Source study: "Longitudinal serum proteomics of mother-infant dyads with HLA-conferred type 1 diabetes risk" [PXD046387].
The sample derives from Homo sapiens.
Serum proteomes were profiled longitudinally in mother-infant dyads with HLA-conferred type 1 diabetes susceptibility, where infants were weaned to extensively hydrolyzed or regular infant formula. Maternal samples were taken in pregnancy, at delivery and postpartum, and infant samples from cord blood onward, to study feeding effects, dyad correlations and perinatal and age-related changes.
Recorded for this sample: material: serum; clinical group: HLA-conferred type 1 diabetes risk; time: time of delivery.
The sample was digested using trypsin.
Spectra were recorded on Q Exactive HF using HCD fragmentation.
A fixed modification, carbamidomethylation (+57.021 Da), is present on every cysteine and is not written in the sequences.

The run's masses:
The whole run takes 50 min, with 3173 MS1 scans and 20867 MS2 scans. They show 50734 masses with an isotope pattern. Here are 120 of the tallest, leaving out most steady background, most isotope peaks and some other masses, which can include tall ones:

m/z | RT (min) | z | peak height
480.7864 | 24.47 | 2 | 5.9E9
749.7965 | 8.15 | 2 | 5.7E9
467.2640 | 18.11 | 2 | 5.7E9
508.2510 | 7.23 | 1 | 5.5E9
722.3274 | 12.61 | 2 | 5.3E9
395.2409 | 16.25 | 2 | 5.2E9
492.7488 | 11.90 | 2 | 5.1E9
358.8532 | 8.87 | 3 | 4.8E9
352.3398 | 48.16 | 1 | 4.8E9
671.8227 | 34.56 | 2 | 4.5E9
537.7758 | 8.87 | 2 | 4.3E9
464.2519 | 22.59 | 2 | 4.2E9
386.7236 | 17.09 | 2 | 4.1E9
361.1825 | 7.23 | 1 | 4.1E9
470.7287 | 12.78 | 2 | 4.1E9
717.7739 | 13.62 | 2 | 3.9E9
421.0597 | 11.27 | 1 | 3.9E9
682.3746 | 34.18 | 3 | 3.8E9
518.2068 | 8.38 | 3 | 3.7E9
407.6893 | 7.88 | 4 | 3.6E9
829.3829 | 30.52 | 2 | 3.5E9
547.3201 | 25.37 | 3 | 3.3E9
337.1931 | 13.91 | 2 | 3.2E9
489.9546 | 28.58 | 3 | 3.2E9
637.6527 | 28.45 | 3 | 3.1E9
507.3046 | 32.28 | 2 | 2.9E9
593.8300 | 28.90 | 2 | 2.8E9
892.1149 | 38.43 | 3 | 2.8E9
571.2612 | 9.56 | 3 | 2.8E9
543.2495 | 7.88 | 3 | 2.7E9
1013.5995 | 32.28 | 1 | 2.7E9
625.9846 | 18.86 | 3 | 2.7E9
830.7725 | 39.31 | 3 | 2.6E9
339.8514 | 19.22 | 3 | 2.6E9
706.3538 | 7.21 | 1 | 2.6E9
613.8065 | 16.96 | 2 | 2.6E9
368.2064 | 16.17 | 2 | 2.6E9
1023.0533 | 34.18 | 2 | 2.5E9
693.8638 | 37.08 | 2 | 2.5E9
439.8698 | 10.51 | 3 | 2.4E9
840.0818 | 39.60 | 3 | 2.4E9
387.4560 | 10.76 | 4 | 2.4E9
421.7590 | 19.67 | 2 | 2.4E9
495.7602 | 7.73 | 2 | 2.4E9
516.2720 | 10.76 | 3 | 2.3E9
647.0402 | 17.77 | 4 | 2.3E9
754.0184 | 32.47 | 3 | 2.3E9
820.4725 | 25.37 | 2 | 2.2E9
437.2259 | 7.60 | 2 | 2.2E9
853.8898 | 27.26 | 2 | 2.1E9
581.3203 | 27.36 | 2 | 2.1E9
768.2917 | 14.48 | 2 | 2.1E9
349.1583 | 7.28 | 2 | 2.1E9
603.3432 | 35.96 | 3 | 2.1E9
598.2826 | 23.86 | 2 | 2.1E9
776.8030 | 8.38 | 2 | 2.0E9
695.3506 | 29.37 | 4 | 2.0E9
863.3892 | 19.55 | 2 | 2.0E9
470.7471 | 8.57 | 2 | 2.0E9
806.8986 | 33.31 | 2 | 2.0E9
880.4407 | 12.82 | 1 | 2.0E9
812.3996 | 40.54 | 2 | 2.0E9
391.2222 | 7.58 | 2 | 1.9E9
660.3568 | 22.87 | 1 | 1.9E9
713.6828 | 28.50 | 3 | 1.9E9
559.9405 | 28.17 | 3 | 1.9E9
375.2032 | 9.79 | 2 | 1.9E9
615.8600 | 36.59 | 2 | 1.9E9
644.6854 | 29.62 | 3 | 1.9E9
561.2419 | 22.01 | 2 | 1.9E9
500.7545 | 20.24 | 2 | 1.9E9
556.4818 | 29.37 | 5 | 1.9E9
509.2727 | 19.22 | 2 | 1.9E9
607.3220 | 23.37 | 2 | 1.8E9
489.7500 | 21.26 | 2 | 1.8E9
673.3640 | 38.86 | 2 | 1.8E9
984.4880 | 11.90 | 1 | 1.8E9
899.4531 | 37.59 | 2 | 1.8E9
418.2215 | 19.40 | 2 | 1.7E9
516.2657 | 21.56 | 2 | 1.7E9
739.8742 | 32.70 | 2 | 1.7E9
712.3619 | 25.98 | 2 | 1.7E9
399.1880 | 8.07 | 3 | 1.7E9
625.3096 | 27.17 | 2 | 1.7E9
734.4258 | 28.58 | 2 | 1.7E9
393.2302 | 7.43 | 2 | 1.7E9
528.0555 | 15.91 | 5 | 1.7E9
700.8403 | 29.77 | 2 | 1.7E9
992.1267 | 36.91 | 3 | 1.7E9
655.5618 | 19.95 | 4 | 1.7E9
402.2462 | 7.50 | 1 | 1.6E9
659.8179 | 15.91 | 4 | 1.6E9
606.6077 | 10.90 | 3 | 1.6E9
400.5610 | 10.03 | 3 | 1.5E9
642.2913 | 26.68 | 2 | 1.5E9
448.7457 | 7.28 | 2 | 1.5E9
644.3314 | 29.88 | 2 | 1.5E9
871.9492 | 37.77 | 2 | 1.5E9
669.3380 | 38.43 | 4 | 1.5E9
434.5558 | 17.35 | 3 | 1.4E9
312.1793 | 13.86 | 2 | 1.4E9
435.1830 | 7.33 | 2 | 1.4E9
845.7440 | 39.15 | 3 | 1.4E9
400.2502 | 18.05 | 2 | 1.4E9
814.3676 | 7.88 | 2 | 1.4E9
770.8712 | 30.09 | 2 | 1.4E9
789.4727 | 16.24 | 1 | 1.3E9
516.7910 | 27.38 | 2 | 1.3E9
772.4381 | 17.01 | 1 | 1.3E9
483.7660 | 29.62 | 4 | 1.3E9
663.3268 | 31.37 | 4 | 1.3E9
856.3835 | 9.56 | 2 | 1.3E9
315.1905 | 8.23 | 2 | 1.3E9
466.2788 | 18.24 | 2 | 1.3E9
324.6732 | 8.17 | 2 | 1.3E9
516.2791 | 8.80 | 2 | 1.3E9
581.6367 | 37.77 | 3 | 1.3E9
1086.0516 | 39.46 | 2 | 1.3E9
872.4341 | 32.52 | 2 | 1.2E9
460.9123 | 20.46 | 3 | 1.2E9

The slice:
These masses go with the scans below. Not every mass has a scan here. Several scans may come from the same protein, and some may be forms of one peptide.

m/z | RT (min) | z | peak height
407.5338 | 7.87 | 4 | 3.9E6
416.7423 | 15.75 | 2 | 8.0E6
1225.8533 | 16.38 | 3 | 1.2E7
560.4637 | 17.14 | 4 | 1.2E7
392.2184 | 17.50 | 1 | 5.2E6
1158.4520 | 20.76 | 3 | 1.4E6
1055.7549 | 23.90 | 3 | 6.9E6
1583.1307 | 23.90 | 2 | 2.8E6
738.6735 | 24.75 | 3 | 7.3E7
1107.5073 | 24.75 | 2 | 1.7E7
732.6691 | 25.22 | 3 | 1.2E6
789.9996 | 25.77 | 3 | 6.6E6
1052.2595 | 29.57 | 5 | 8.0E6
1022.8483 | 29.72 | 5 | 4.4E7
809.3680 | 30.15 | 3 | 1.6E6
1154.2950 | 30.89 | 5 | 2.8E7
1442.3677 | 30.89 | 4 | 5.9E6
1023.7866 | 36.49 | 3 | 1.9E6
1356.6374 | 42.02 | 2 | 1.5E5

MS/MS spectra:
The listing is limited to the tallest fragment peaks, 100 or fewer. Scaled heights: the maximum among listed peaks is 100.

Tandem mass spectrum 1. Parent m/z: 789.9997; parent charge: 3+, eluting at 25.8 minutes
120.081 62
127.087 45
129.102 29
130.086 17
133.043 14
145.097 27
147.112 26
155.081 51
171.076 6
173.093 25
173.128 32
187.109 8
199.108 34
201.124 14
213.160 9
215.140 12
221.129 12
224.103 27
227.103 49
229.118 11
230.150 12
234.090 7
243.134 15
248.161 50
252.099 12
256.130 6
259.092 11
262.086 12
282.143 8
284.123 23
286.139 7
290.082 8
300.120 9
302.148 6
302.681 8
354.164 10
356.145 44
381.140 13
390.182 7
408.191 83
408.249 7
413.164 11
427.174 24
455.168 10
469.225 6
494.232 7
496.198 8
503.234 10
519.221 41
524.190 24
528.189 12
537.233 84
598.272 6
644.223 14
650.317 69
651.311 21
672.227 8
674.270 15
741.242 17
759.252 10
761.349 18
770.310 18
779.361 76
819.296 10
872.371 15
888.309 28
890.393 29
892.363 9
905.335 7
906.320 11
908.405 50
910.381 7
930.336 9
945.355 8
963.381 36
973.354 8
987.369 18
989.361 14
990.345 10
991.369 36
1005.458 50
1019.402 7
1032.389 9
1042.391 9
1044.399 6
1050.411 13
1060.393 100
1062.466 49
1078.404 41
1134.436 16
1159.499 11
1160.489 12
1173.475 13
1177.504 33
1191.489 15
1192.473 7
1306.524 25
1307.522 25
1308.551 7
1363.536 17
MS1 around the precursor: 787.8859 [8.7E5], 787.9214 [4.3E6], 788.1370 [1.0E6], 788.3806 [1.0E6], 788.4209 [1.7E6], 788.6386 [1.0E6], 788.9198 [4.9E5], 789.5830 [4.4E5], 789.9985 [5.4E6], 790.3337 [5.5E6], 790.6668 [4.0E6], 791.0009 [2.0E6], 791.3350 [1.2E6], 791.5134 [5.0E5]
Peak assignments: none
Peptide call: unidentified

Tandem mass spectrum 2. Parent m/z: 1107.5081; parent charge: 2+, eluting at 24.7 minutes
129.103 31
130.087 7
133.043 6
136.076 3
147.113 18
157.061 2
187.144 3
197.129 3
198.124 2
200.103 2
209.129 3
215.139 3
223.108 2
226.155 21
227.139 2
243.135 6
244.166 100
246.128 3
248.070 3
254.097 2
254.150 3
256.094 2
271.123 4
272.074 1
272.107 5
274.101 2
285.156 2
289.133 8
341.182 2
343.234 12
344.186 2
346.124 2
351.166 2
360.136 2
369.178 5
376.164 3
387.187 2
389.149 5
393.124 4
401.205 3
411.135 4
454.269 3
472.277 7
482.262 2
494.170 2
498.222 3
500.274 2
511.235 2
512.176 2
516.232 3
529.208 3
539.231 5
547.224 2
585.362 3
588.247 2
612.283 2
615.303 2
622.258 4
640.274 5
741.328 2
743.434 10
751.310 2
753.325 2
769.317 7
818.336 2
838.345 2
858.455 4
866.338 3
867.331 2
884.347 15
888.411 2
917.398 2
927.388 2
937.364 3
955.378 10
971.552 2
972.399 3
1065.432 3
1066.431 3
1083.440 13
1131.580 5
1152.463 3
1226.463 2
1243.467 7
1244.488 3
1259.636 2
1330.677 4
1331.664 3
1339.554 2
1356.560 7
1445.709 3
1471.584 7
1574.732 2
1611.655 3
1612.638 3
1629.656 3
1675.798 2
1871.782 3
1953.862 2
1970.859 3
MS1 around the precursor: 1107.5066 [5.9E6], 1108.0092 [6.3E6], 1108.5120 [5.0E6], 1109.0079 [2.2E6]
Peak assignments:
147.113,y1
244.166,y2
343.234,y3
472.277,y4
585.362,y5
743.434,y7
858.455,y8
971.552,y9
1131.580,y10
1259.636,y11
1330.677,y12
1445.709,y13
1574.732,y14
1675.798,y15
289.133,b2
376.164,b3
539.231,b4
640.274,b5
769.317,b6
884.347,b7
955.378,b8
1083.440,b9
1243.467,b10
1356.560,b11
1471.584,b12
1629.656,b14
1871.782,b16
1970.859,b17
129.103,y1-H2O
130.087,y1-NH3
226.155,y2-H2O
227.139,y2-NH3
454.269,y4-H2O
271.123,b2-H2O
272.107,b2-NH3
622.258,b5-H2O
751.310,b6-H2O
866.338,b7-H2O
867.331,b7-NH3
937.364,b8-H2O
1065.432,b9-H2O
1066.431,b9-NH3
1226.463,b10-NH3
1339.554,b11-NH3
1611.655,b14-H2O
1612.638,b14-NH3
927.388,b16-H2O^2
511.235,a4
612.283,a5
741.328,a6
187.144,int(TI-CO)
197.129,int(VP)
200.103,int(AQ)
215.139,int(TI)
243.135,int(IE)
248.070,int(CS)
346.124,int(TED)
360.136,int(AQC)
387.187,int(IDGT)
389.149,int(CID)
393.124,int(CSY-H2O)
401.205,int(GTIE)
411.135,int(CSY)
133.043,C(cam) immonium
136.076,Y immonium
Peptide call: KCSYTEDAQCIDGTIEVPK, probability 99%
From: Beta-2-glycoprotein 1 (APOH, P02749)

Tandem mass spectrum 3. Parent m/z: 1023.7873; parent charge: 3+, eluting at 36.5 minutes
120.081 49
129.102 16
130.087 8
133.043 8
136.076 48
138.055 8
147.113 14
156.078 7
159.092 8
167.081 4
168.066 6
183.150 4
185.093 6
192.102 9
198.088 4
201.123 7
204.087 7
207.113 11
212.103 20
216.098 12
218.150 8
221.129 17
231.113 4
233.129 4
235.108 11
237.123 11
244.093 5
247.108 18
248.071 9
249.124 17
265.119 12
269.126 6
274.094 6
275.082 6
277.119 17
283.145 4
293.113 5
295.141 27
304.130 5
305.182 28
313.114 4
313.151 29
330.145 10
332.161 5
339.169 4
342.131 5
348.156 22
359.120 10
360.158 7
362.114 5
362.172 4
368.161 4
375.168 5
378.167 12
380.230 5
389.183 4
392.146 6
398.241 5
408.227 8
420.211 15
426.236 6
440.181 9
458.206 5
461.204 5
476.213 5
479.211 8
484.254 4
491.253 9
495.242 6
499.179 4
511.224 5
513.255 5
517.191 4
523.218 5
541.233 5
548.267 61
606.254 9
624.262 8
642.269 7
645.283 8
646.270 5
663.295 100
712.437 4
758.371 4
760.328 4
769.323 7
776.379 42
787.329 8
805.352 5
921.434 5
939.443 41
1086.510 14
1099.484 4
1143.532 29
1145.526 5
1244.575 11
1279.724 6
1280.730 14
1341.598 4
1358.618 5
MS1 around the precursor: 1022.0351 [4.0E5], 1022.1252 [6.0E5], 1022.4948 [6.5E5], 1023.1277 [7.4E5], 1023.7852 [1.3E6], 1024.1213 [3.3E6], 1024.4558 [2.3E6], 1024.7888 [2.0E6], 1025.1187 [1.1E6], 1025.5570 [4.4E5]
Peak assignments:
147.113,y1
218.150,y2
305.182,y3
420.211,y4
548.267,y6
663.295,y7
776.379,y8
939.443,y9
1086.510,y10
1143.532,y11
1244.575,y12
1358.618,y13
265.119,b2
129.102,y1-H2O
130.087,y1-NH3
201.123,y2-NH3
645.283,y7-H2O
646.270,y7-NH3
758.371,y8-H2O
921.434,y9-H2O
1341.598,y13-NH3
247.108,b2-H2O
348.156,b3-H2O
624.262,b5-H2O
787.329,b6-H2O
237.123,a2
198.088,int(NT-H2O)
207.113,int(SF-CO)
212.103,int(PN)
216.098,int(NT)
221.129,int(TF-CO)
231.113,int(TF-H2O)
235.108,int(SF)
244.093,int(N(deam)GA)
248.071,int(SC)
249.124,int(TF)
275.082,int(CN)
277.119,int(FE)
293.113,int(EY)
295.141,int(PNT-H2O)
313.151,int(PNT)
359.120,int(N(deam)GAD)
360.158,int(TFE-H2O)
362.114,int(SCN)
368.161,int(GFY)
375.168,int(YPN)
378.167,int(TFE)
426.236,int(PNTI)
440.181,int(FEY)
476.213,int(YPNT)
479.211,int(TTFE)
541.233,int(TFEY)
120.081,F immonium
133.043,C(cam) immonium
136.076,Y immonium
Peptide call: YTTFEYPNTISFSCNTGFYLN(deam)GADSAK, probability 99%
From: Beta-2-glycoprotein 1 (APOH, P02749)

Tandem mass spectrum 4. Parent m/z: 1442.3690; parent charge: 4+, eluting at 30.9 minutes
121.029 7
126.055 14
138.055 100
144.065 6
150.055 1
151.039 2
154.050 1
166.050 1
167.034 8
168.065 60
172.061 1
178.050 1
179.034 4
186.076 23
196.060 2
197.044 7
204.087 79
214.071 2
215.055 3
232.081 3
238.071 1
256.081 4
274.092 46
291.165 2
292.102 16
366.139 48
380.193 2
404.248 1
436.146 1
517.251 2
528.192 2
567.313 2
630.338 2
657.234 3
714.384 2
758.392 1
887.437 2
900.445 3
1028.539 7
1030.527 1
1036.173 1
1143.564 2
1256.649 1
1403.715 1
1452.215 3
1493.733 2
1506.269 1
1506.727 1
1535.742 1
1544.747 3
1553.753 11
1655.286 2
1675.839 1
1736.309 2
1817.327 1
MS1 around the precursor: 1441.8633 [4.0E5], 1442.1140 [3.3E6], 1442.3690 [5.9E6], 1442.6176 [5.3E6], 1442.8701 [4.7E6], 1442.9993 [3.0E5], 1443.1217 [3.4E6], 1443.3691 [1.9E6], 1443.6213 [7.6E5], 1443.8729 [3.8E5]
Peak assignments:
291.165,y3
404.248,y4
567.313,y5
714.384,y6
900.445,y8
1028.539,y9
1143.564,y10
1256.649,y11
1403.715,y12
1675.839,y15
380.193,b3
517.251,b4
630.338,b5
758.392,b6
887.437,b7
138.055,oxonium HexNAc fragment
144.065,oxonium HexNAc fragment
168.065,oxonium HexNAc-2H2O
186.076,oxonium HexNAc-H2O
204.087,oxonium HexNAc
274.092,oxonium NeuAc-H2O
292.102,oxonium NeuAc
366.139,oxonium HexHexNAc
528.192,oxonium Hex2HexNAc
657.234,oxonium HexHexNAcNeuAc
1036.173,Y1^3
1452.215,Y0^2
1553.753,Y1^2
1655.286,Y2^2
1736.309,Y3^2
1817.327,Y4^2
Peptide call: ELHHLQEQN(HexNAc5Hex6NeuAc3)VSNAFLDKGEFYIGSK isolated at M+2, probability 90%
From: Ceruloplasmin (CP, P00450)

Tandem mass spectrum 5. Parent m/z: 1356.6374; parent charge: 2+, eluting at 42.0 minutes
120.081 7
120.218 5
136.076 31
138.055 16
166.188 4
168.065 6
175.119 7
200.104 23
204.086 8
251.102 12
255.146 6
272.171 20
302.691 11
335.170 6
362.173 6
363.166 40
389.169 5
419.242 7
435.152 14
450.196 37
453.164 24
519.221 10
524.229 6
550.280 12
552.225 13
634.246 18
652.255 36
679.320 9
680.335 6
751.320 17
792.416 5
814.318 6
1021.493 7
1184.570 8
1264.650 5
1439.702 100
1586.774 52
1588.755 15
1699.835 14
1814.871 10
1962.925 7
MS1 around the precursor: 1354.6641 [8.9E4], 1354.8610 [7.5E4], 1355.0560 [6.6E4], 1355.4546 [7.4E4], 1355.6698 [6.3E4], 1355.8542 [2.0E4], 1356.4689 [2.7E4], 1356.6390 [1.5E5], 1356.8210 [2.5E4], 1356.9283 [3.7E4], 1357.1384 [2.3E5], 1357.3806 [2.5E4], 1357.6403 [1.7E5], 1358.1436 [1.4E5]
Peak assignments:
175.119,y1
272.171,y2
419.242,y3
550.280,y4
679.320,y5
792.416,y6
1021.493,y8
1184.570,y9
1439.702,y12
1586.774,y13
1699.835,y14
1814.871,y15
200.104,b2
363.166,b3
450.196,b4
652.255,b6
751.320,b7
255.146,y2-NH3
519.221,b5-H2O
634.246,b6-H2O
335.170,a3
251.102,int(YS)
362.173,int(DVF)
453.164,int(YSSD)
120.081,F immonium
136.076,Y immonium
Peptide call: (carb)-GVYSSDVFDIFPGTYQTLEMFPR, probability 90%
From: Ceruloplasmin (CP, P00450)

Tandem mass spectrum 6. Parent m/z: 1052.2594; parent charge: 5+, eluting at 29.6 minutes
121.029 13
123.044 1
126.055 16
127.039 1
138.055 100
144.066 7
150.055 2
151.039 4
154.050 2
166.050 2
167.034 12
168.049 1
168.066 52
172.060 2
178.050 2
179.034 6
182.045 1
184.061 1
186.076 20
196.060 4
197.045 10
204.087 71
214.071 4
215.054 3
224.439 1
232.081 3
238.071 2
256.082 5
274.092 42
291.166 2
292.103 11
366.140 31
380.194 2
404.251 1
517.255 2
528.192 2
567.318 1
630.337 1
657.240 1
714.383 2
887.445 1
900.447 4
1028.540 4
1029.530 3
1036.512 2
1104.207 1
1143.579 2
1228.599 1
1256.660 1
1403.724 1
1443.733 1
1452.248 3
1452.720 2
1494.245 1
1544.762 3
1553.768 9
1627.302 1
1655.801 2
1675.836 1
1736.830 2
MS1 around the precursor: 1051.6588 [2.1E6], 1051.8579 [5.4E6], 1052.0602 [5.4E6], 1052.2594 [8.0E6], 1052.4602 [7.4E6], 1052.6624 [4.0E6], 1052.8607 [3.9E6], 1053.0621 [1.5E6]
Peak assignments: none
Peptide call: unassigned

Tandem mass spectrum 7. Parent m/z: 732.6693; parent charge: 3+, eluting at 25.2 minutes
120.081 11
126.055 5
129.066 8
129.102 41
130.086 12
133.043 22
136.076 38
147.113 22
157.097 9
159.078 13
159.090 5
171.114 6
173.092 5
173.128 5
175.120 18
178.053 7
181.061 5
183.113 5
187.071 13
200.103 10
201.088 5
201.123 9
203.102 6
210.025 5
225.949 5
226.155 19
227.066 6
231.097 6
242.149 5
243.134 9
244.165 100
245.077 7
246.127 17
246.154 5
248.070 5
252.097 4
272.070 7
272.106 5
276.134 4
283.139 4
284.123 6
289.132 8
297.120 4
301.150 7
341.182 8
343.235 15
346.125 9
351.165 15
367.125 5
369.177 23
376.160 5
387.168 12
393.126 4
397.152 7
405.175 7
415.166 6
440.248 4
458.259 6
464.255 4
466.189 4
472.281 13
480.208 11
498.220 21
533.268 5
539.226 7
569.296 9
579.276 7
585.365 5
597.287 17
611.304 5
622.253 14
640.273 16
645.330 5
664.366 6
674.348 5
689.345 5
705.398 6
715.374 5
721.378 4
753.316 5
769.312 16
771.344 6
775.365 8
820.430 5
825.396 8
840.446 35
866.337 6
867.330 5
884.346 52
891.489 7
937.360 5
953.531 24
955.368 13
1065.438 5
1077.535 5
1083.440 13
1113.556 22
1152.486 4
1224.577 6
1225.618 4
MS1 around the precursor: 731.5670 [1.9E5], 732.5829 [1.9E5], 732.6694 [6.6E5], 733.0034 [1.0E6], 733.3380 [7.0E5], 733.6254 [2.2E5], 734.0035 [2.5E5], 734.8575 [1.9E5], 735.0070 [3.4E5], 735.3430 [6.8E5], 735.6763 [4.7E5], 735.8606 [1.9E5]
Relative to scan 2, the neutral mass is about 18.02 Da lighter. Shared peaks include scan 2's b7, b8, b9, y1, y2, y3, y4 and y5. Shifted by that mass: scan 2's y8 to 840.446, y9 to 953.531, y10 to 1113.556.
Peak assignments:
147.113,y1
244.165,y2
343.235,y3
472.281,y4
585.365,y5
840.446,y8
953.531,y9
1113.556,y10
289.132,b2
376.160,b3
539.226,b4
640.273,b5
769.312,b6
884.346,b7
955.368,b8
1083.440,b9
129.102,y1-H2O
130.086,y1-NH3
226.155,y2-H2O
1224.577,y11-NH3
272.106,b2-NH3
866.337,b7-H2O
867.330,b7-NH3
937.360,b8-H2O
1065.438,b9-H2O
159.078,int(GT)
187.071,int(DA)
200.103,int(AQ)
203.102,int(TE-CO)
227.066,int(ED-H2O)
231.097,int(TE)
243.134,int(IE)
245.077,int(ED)
248.070,int(CS)
346.125,int(TED)
369.177,int(ID(-h2o)GT)
133.043,C(cam) immonium
136.076,Y immonium
Peptide call: KCSYTEDAQCID(-h2o)GTIEVPK, probability 55%; alternatively KCSYTEDAQCIDGT(-h2o)IEVPK, probability 30%
From: Beta-2-glycoprotein 1 (APOH, P02749)

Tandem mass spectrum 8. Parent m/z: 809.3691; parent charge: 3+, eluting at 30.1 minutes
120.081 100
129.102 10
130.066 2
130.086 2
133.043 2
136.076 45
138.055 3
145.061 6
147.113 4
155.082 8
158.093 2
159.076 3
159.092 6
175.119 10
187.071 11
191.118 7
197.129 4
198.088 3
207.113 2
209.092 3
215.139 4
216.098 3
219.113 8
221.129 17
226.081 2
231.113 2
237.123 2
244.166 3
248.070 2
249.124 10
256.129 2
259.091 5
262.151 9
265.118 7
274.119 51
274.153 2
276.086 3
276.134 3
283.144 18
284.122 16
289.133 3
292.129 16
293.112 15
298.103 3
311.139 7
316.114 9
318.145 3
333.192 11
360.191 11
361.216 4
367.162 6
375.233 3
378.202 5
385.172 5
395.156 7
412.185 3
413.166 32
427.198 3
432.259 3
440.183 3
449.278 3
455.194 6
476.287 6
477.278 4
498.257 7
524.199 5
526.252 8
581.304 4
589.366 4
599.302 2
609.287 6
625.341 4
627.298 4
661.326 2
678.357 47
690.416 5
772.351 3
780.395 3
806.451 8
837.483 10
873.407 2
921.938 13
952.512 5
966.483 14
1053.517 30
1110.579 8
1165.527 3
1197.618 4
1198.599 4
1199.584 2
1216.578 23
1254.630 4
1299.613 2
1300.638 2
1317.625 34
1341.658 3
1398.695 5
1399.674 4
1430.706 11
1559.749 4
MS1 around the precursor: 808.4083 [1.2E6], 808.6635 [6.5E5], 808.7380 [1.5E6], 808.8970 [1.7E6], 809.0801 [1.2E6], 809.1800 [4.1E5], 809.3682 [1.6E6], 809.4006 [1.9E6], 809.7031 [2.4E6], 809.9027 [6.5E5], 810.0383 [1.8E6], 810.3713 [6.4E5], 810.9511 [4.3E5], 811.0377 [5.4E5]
Peak assignments:
175.119,y1
262.151,y2
361.216,y3
581.304,y5
678.357,y6
806.451,y7
966.483,y8
1053.517,y9
1216.578,y10
1317.625,y11
1430.706,y12
1559.749,y13
873.407,y15^2
921.938,y16^2
145.061,b1
292.129,b2
455.194,b3
158.093,y1-NH3
661.326,y6-NH3
1299.613,y11-H2O
274.119,b2-H2O
427.198,a3
155.082,int(PG)
159.076,int(GE-CO)
187.071,int(GE)
197.129,int(IT-H2O)
215.139,int(IT)
237.123,int(TY-CO)
248.070,int(SC)
259.091,int(EE)
265.118,int(TY)
283.144,int(FY-CO)
284.122,int(EPG)
289.133,int(CK)
293.112,int(YE)
298.103,int(GEE-H2O)
311.139,int(FY)
316.114,int(GEE)
318.145,int(PGY)
360.191,int(ITY-H2O)
378.202,int(ITY)
413.166,int(EPGE)
440.183,int(FYE)
526.252,int(PGEEI)
627.298,int(PGEEIT)
120.081,F immonium
133.043,C(cam) immonium
136.076,Y immonium
Peptide call: (carb)-TFYEPGEEITYSCKPGYVSR, probability 90%
From: Beta-2-glycoprotein 1 (APOH, P02749)

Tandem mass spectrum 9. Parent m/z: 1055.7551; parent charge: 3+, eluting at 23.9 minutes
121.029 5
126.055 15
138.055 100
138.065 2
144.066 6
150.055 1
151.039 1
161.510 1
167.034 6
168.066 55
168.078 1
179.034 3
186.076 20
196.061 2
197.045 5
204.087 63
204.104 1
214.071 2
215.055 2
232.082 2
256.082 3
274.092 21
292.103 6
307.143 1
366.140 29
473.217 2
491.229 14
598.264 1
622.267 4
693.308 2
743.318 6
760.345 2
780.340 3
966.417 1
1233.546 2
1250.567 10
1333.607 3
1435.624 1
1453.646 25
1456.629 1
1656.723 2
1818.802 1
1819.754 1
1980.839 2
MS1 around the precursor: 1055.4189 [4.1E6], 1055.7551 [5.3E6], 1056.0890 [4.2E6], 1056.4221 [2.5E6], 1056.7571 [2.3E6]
Peak assignments:
307.143,y2
491.229,y4
622.267,y5
693.308,y6
780.340,y7
966.417,y8
760.345,b7
473.217,y4-H2O
743.318,b7-NH3
138.055,oxonium HexNAc fragment
144.066,oxonium HexNAc fragment
168.066,oxonium HexNAc-2H2O
186.076,oxonium HexNAc-H2O
204.087,oxonium HexNAc
274.092,oxonium NeuAc-H2O
292.103,oxonium NeuAc
366.140,oxonium HexHexNAc
1250.567,Y0
1453.646,Y1
1656.723,Y2
1980.839,Y4
Peptide call: LGN(HexNAc4Hex5NeuAc1)WSAMPSCK isolated at M+1, probability 90%
From: Beta-2-glycoprotein 1 (APOH, P02749)

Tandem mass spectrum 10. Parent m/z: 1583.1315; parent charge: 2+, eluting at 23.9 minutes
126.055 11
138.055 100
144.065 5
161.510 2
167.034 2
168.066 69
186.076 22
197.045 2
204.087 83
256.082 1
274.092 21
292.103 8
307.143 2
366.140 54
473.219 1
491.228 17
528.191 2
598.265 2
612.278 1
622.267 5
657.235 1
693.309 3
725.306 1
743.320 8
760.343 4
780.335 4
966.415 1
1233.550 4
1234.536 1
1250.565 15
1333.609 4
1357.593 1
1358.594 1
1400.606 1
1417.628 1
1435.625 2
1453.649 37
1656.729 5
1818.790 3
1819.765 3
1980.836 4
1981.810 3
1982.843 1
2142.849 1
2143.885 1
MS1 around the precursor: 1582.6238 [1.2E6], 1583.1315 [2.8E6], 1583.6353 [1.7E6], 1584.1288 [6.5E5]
Peak assignments:
307.143,y2
491.228,y4
622.267,y5
693.309,y6
780.335,y7
966.415,y8
760.343,b7
473.219,y4-H2O
612.278,b6-NH3
743.320,b7-NH3
138.055,oxonium HexNAc fragment
144.065,oxonium HexNAc fragment
168.066,oxonium HexNAc-2H2O
186.076,oxonium HexNAc-H2O
204.087,oxonium HexNAc
274.092,oxonium NeuAc-H2O
292.103,oxonium NeuAc
366.140,oxonium HexHexNAc
528.191,oxonium Hex2HexNAc
657.235,oxonium HexHexNAcNeuAc
1250.565,Y0
1453.649,Y1
1656.729,Y2
1980.836,Y4
Peptide call: LGN(HexNAc4Hex5NeuAc1)WSAMPSCK isolated at M+1, probability 90%
From: Beta-2-glycoprotein 1 (APOH, P02749)

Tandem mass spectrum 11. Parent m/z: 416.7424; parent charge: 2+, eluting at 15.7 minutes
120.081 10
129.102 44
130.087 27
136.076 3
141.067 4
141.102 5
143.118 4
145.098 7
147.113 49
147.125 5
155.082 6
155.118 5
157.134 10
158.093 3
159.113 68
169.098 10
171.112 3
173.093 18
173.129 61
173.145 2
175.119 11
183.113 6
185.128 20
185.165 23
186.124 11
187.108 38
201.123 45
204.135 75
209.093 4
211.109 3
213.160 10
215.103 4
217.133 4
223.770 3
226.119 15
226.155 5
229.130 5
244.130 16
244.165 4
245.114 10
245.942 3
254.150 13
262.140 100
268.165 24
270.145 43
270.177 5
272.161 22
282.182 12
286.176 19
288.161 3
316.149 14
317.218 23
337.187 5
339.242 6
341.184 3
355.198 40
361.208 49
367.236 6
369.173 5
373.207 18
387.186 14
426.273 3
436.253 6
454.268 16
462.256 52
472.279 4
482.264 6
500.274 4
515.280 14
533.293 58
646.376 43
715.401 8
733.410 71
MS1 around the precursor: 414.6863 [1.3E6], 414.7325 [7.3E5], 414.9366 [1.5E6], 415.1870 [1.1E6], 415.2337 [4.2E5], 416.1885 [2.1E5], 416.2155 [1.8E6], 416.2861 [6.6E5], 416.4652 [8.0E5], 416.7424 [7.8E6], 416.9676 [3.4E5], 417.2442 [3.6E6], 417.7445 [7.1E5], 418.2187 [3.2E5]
Peak assignments:
147.113,y1
262.140,y2
361.208,y3
462.256,y4
533.293,y5
646.376,y6
733.410,y7
187.108,b2
472.279,b5
129.102,y1-H2O
130.087,y1-NH3
244.130,y2-H2O
245.114,y2-NH3
515.280,y5-H2O
715.401,y7-H2O
169.098,b2-H2O
282.182,b3-H2O
454.268,b5-H2O
159.113,a2
145.098,int(AT-CO)
155.082,int(AT-H2O)
157.134,int(LA-CO)
173.093,int(AT)
173.129,int(SL-CO)
183.113,int(SL-H2O)
185.128,int(LA)
201.123,int(SL)
215.103,int(VD)
254.150,int(SLA-H2O)
268.165,int(LAT-H2O)
272.161,int(SLA)
286.176,int(LAT)
316.149,int(TVD)
373.207,int(SLAT)
387.186,int(ATVD)
Peptide call: VSLATVDK, probability 99%
From: Selenoprotein P (SELENOP, P49908)

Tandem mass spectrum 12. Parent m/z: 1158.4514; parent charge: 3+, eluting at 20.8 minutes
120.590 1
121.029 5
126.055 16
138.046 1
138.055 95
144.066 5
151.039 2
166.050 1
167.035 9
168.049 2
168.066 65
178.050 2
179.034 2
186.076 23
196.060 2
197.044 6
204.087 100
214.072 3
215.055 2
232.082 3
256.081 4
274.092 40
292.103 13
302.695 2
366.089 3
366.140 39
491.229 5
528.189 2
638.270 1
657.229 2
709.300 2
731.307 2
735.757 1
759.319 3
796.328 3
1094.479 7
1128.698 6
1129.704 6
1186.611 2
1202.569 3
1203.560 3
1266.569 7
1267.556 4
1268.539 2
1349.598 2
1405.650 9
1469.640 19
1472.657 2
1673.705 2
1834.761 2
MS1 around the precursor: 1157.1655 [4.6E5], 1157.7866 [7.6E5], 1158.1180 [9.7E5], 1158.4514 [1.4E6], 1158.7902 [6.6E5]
Peak assignments:
491.229,y4
638.270,y5
709.300,y6
796.328,y7
759.319,b7-NH3
138.055,oxonium HexNAc fragment
144.066,oxonium HexNAc fragment
168.066,oxonium HexNAc-2H2O
186.076,oxonium HexNAc-H2O
204.087,oxonium HexNAc
274.092,oxonium NeuAc-H2O
292.103,oxonium NeuAc
366.140,oxonium HexHexNAc
528.189,oxonium Hex2HexNAc
657.229,oxonium HexHexNAcNeuAc
1266.569,Y0
1469.640,Y1
1834.761,Y3
Peptide call: LGN(HexNAc4Hex5NeuAc2)WSAM(ox)PSCK isolated at M+2, probability 90%
From: Beta-2-glycoprotein 1 (APOH, P02749)

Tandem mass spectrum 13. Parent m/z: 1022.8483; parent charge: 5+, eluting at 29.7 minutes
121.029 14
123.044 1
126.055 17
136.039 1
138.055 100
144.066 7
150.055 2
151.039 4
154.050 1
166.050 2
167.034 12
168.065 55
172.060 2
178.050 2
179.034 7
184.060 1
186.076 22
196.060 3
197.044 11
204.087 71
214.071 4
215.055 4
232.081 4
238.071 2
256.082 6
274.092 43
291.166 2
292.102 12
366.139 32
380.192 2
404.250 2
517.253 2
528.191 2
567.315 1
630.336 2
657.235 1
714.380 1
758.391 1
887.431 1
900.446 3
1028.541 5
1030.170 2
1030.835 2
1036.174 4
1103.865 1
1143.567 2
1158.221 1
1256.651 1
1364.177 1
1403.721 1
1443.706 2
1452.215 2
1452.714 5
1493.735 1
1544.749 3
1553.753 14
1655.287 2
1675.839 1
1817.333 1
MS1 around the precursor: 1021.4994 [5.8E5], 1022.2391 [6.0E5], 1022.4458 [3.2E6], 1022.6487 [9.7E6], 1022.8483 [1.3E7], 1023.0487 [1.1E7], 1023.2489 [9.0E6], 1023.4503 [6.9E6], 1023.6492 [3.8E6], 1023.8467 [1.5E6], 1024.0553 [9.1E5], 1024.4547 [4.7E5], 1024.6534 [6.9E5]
Peak assignments:
291.166,y3
404.250,y4
567.315,y5
714.380,y6
900.446,y8
1028.541,y9
1143.567,y10
1256.651,y11
1403.721,y12
1675.839,y15
380.192,b3
517.253,b4
630.336,b5
758.391,b6
887.431,b7
138.055,oxonium HexNAc fragment
144.066,oxonium HexNAc fragment
168.065,oxonium HexNAc-2H2O
186.076,oxonium HexNAc-H2O
204.087,oxonium HexNAc
274.092,oxonium NeuAc-H2O
292.102,oxonium NeuAc
366.139,oxonium HexHexNAc
528.191,oxonium Hex2HexNAc
657.235,oxonium HexHexNAcNeuAc
1036.174,Y1^3
1103.865,Y2^3
1452.215,Y0^2
1553.753,Y1^2
1655.287,Y2^2
1452.714,Y0^2+i
Peptide call: ELHHLQEQN(HexNAc4Hex5NeuAc2)VSNAFLDKGEFYIGSK isolated at M+2, probability 90%
From: Ceruloplasmin (CP, P00450)

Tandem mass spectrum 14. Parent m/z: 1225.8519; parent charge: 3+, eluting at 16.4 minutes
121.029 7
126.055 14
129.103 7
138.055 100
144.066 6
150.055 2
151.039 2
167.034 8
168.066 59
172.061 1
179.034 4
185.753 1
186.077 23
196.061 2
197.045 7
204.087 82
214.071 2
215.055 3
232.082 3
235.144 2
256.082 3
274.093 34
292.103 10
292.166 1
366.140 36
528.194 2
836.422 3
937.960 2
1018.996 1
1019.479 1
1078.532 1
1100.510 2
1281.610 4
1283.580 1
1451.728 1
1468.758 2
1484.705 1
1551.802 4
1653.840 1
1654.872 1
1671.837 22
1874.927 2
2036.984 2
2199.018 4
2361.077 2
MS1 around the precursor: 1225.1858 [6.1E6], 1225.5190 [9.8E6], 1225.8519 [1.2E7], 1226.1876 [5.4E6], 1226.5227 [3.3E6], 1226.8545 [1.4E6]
Peak assignments: none
Peptide call: no peptide assigned

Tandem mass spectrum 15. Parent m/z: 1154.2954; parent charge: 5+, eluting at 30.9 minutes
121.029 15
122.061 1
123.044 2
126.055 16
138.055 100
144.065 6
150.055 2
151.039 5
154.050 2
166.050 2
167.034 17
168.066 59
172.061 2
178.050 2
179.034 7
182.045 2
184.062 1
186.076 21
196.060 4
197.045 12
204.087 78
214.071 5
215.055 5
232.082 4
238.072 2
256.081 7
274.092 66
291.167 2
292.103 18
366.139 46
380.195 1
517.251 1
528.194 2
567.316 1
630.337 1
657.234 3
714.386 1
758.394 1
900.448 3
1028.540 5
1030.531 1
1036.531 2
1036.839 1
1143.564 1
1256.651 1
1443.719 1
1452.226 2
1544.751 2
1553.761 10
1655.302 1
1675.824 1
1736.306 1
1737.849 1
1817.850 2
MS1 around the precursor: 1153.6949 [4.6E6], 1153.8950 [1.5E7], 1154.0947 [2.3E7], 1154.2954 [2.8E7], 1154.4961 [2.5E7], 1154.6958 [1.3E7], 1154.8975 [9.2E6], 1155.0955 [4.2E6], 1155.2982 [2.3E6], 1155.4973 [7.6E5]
Peak assignments:
291.167,y3
567.316,y5
714.386,y6
900.448,y8
1028.540,y9
1143.564,y10
1256.651,y11
1675.824,y15
380.195,b3
517.251,b4
630.337,b5
758.394,b6
138.055,oxonium HexNAc fragment
144.065,oxonium HexNAc fragment
168.066,oxonium HexNAc-2H2O
186.076,oxonium HexNAc-H2O
204.087,oxonium HexNAc
366.139,oxonium HexHexNAc
528.194,oxonium Hex2HexNAc
1452.226,Y0^2
1553.761,Y1^2
1655.302,Y2^2
Peptide call: ELHHLQEQNVSNAFLDKGEFYIGSK carrying about 2864 Da of N-glycan of unsettled composition, probability 90%
From: Ceruloplasmin (CP, P00450)

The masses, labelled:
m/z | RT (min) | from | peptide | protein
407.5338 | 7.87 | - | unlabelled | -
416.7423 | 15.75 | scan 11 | VSLATVDK | SELENOP
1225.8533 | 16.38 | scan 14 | unlabelled | -
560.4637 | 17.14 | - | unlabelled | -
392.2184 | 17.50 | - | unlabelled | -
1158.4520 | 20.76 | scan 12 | LGN(HexNAc4Hex5NeuAc2)WSAM(ox)PSCK isolated at M+2 | APOH
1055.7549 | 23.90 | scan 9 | LGN(HexNAc4Hex5NeuAc1)WSAMPSCK isolated at M+1 | APOH
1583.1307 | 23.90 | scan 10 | LGN(HexNAc4Hex5NeuAc1)WSAMPSCK isolated at M+1 | APOH
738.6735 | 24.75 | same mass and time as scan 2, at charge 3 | KCSYTEDAQCIDGTIEVPK | APOH
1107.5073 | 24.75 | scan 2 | KCSYTEDAQCIDGTIEVPK | APOH
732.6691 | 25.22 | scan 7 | KCSYTEDAQCID(-h2o)GTIEVPK (site uncertain) | APOH
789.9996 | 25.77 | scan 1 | unlabelled | -
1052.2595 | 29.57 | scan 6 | unlabelled | -
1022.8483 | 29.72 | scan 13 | ELHHLQEQN(HexNAc4Hex5NeuAc2)VSNAFLDKGEFYIGSK isolated at M+2 | CP
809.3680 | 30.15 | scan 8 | (carb)-TFYEPGEEITYSCKPGYVSR | APOH
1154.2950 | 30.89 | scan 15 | ELHHLQEQNVSNAFLDKGEFYIGSK plus an N-glycan near 2864 Da; its composition is open | CP
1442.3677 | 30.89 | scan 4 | ELHHLQEQN(HexNAc5Hex6NeuAc3)VSNAFLDKGEFYIGSK isolated at M+2 | CP
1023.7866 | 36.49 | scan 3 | YTTFEYPNTISFSCNTGFYLN(deam)GADSAK | APOH
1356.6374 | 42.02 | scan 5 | (carb)-GVYSSDVFDIFPGTYQTLEMFPR | CP

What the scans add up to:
- Scans 2, 3, 7, 8, 9, 10 and 12: 4 peptides of Beta-2-glycoprotein 1 (APOH, P02749). These scans cover residues 39-58, 97-123, 251-261 and 306-324 of its 345 residues.
- Scans 4, 5, 13 and 15: 2 peptides of Ceruloplasmin (CP, P00450). These scans cover residues 754-778 and 1009-1031 of its 1065 residues.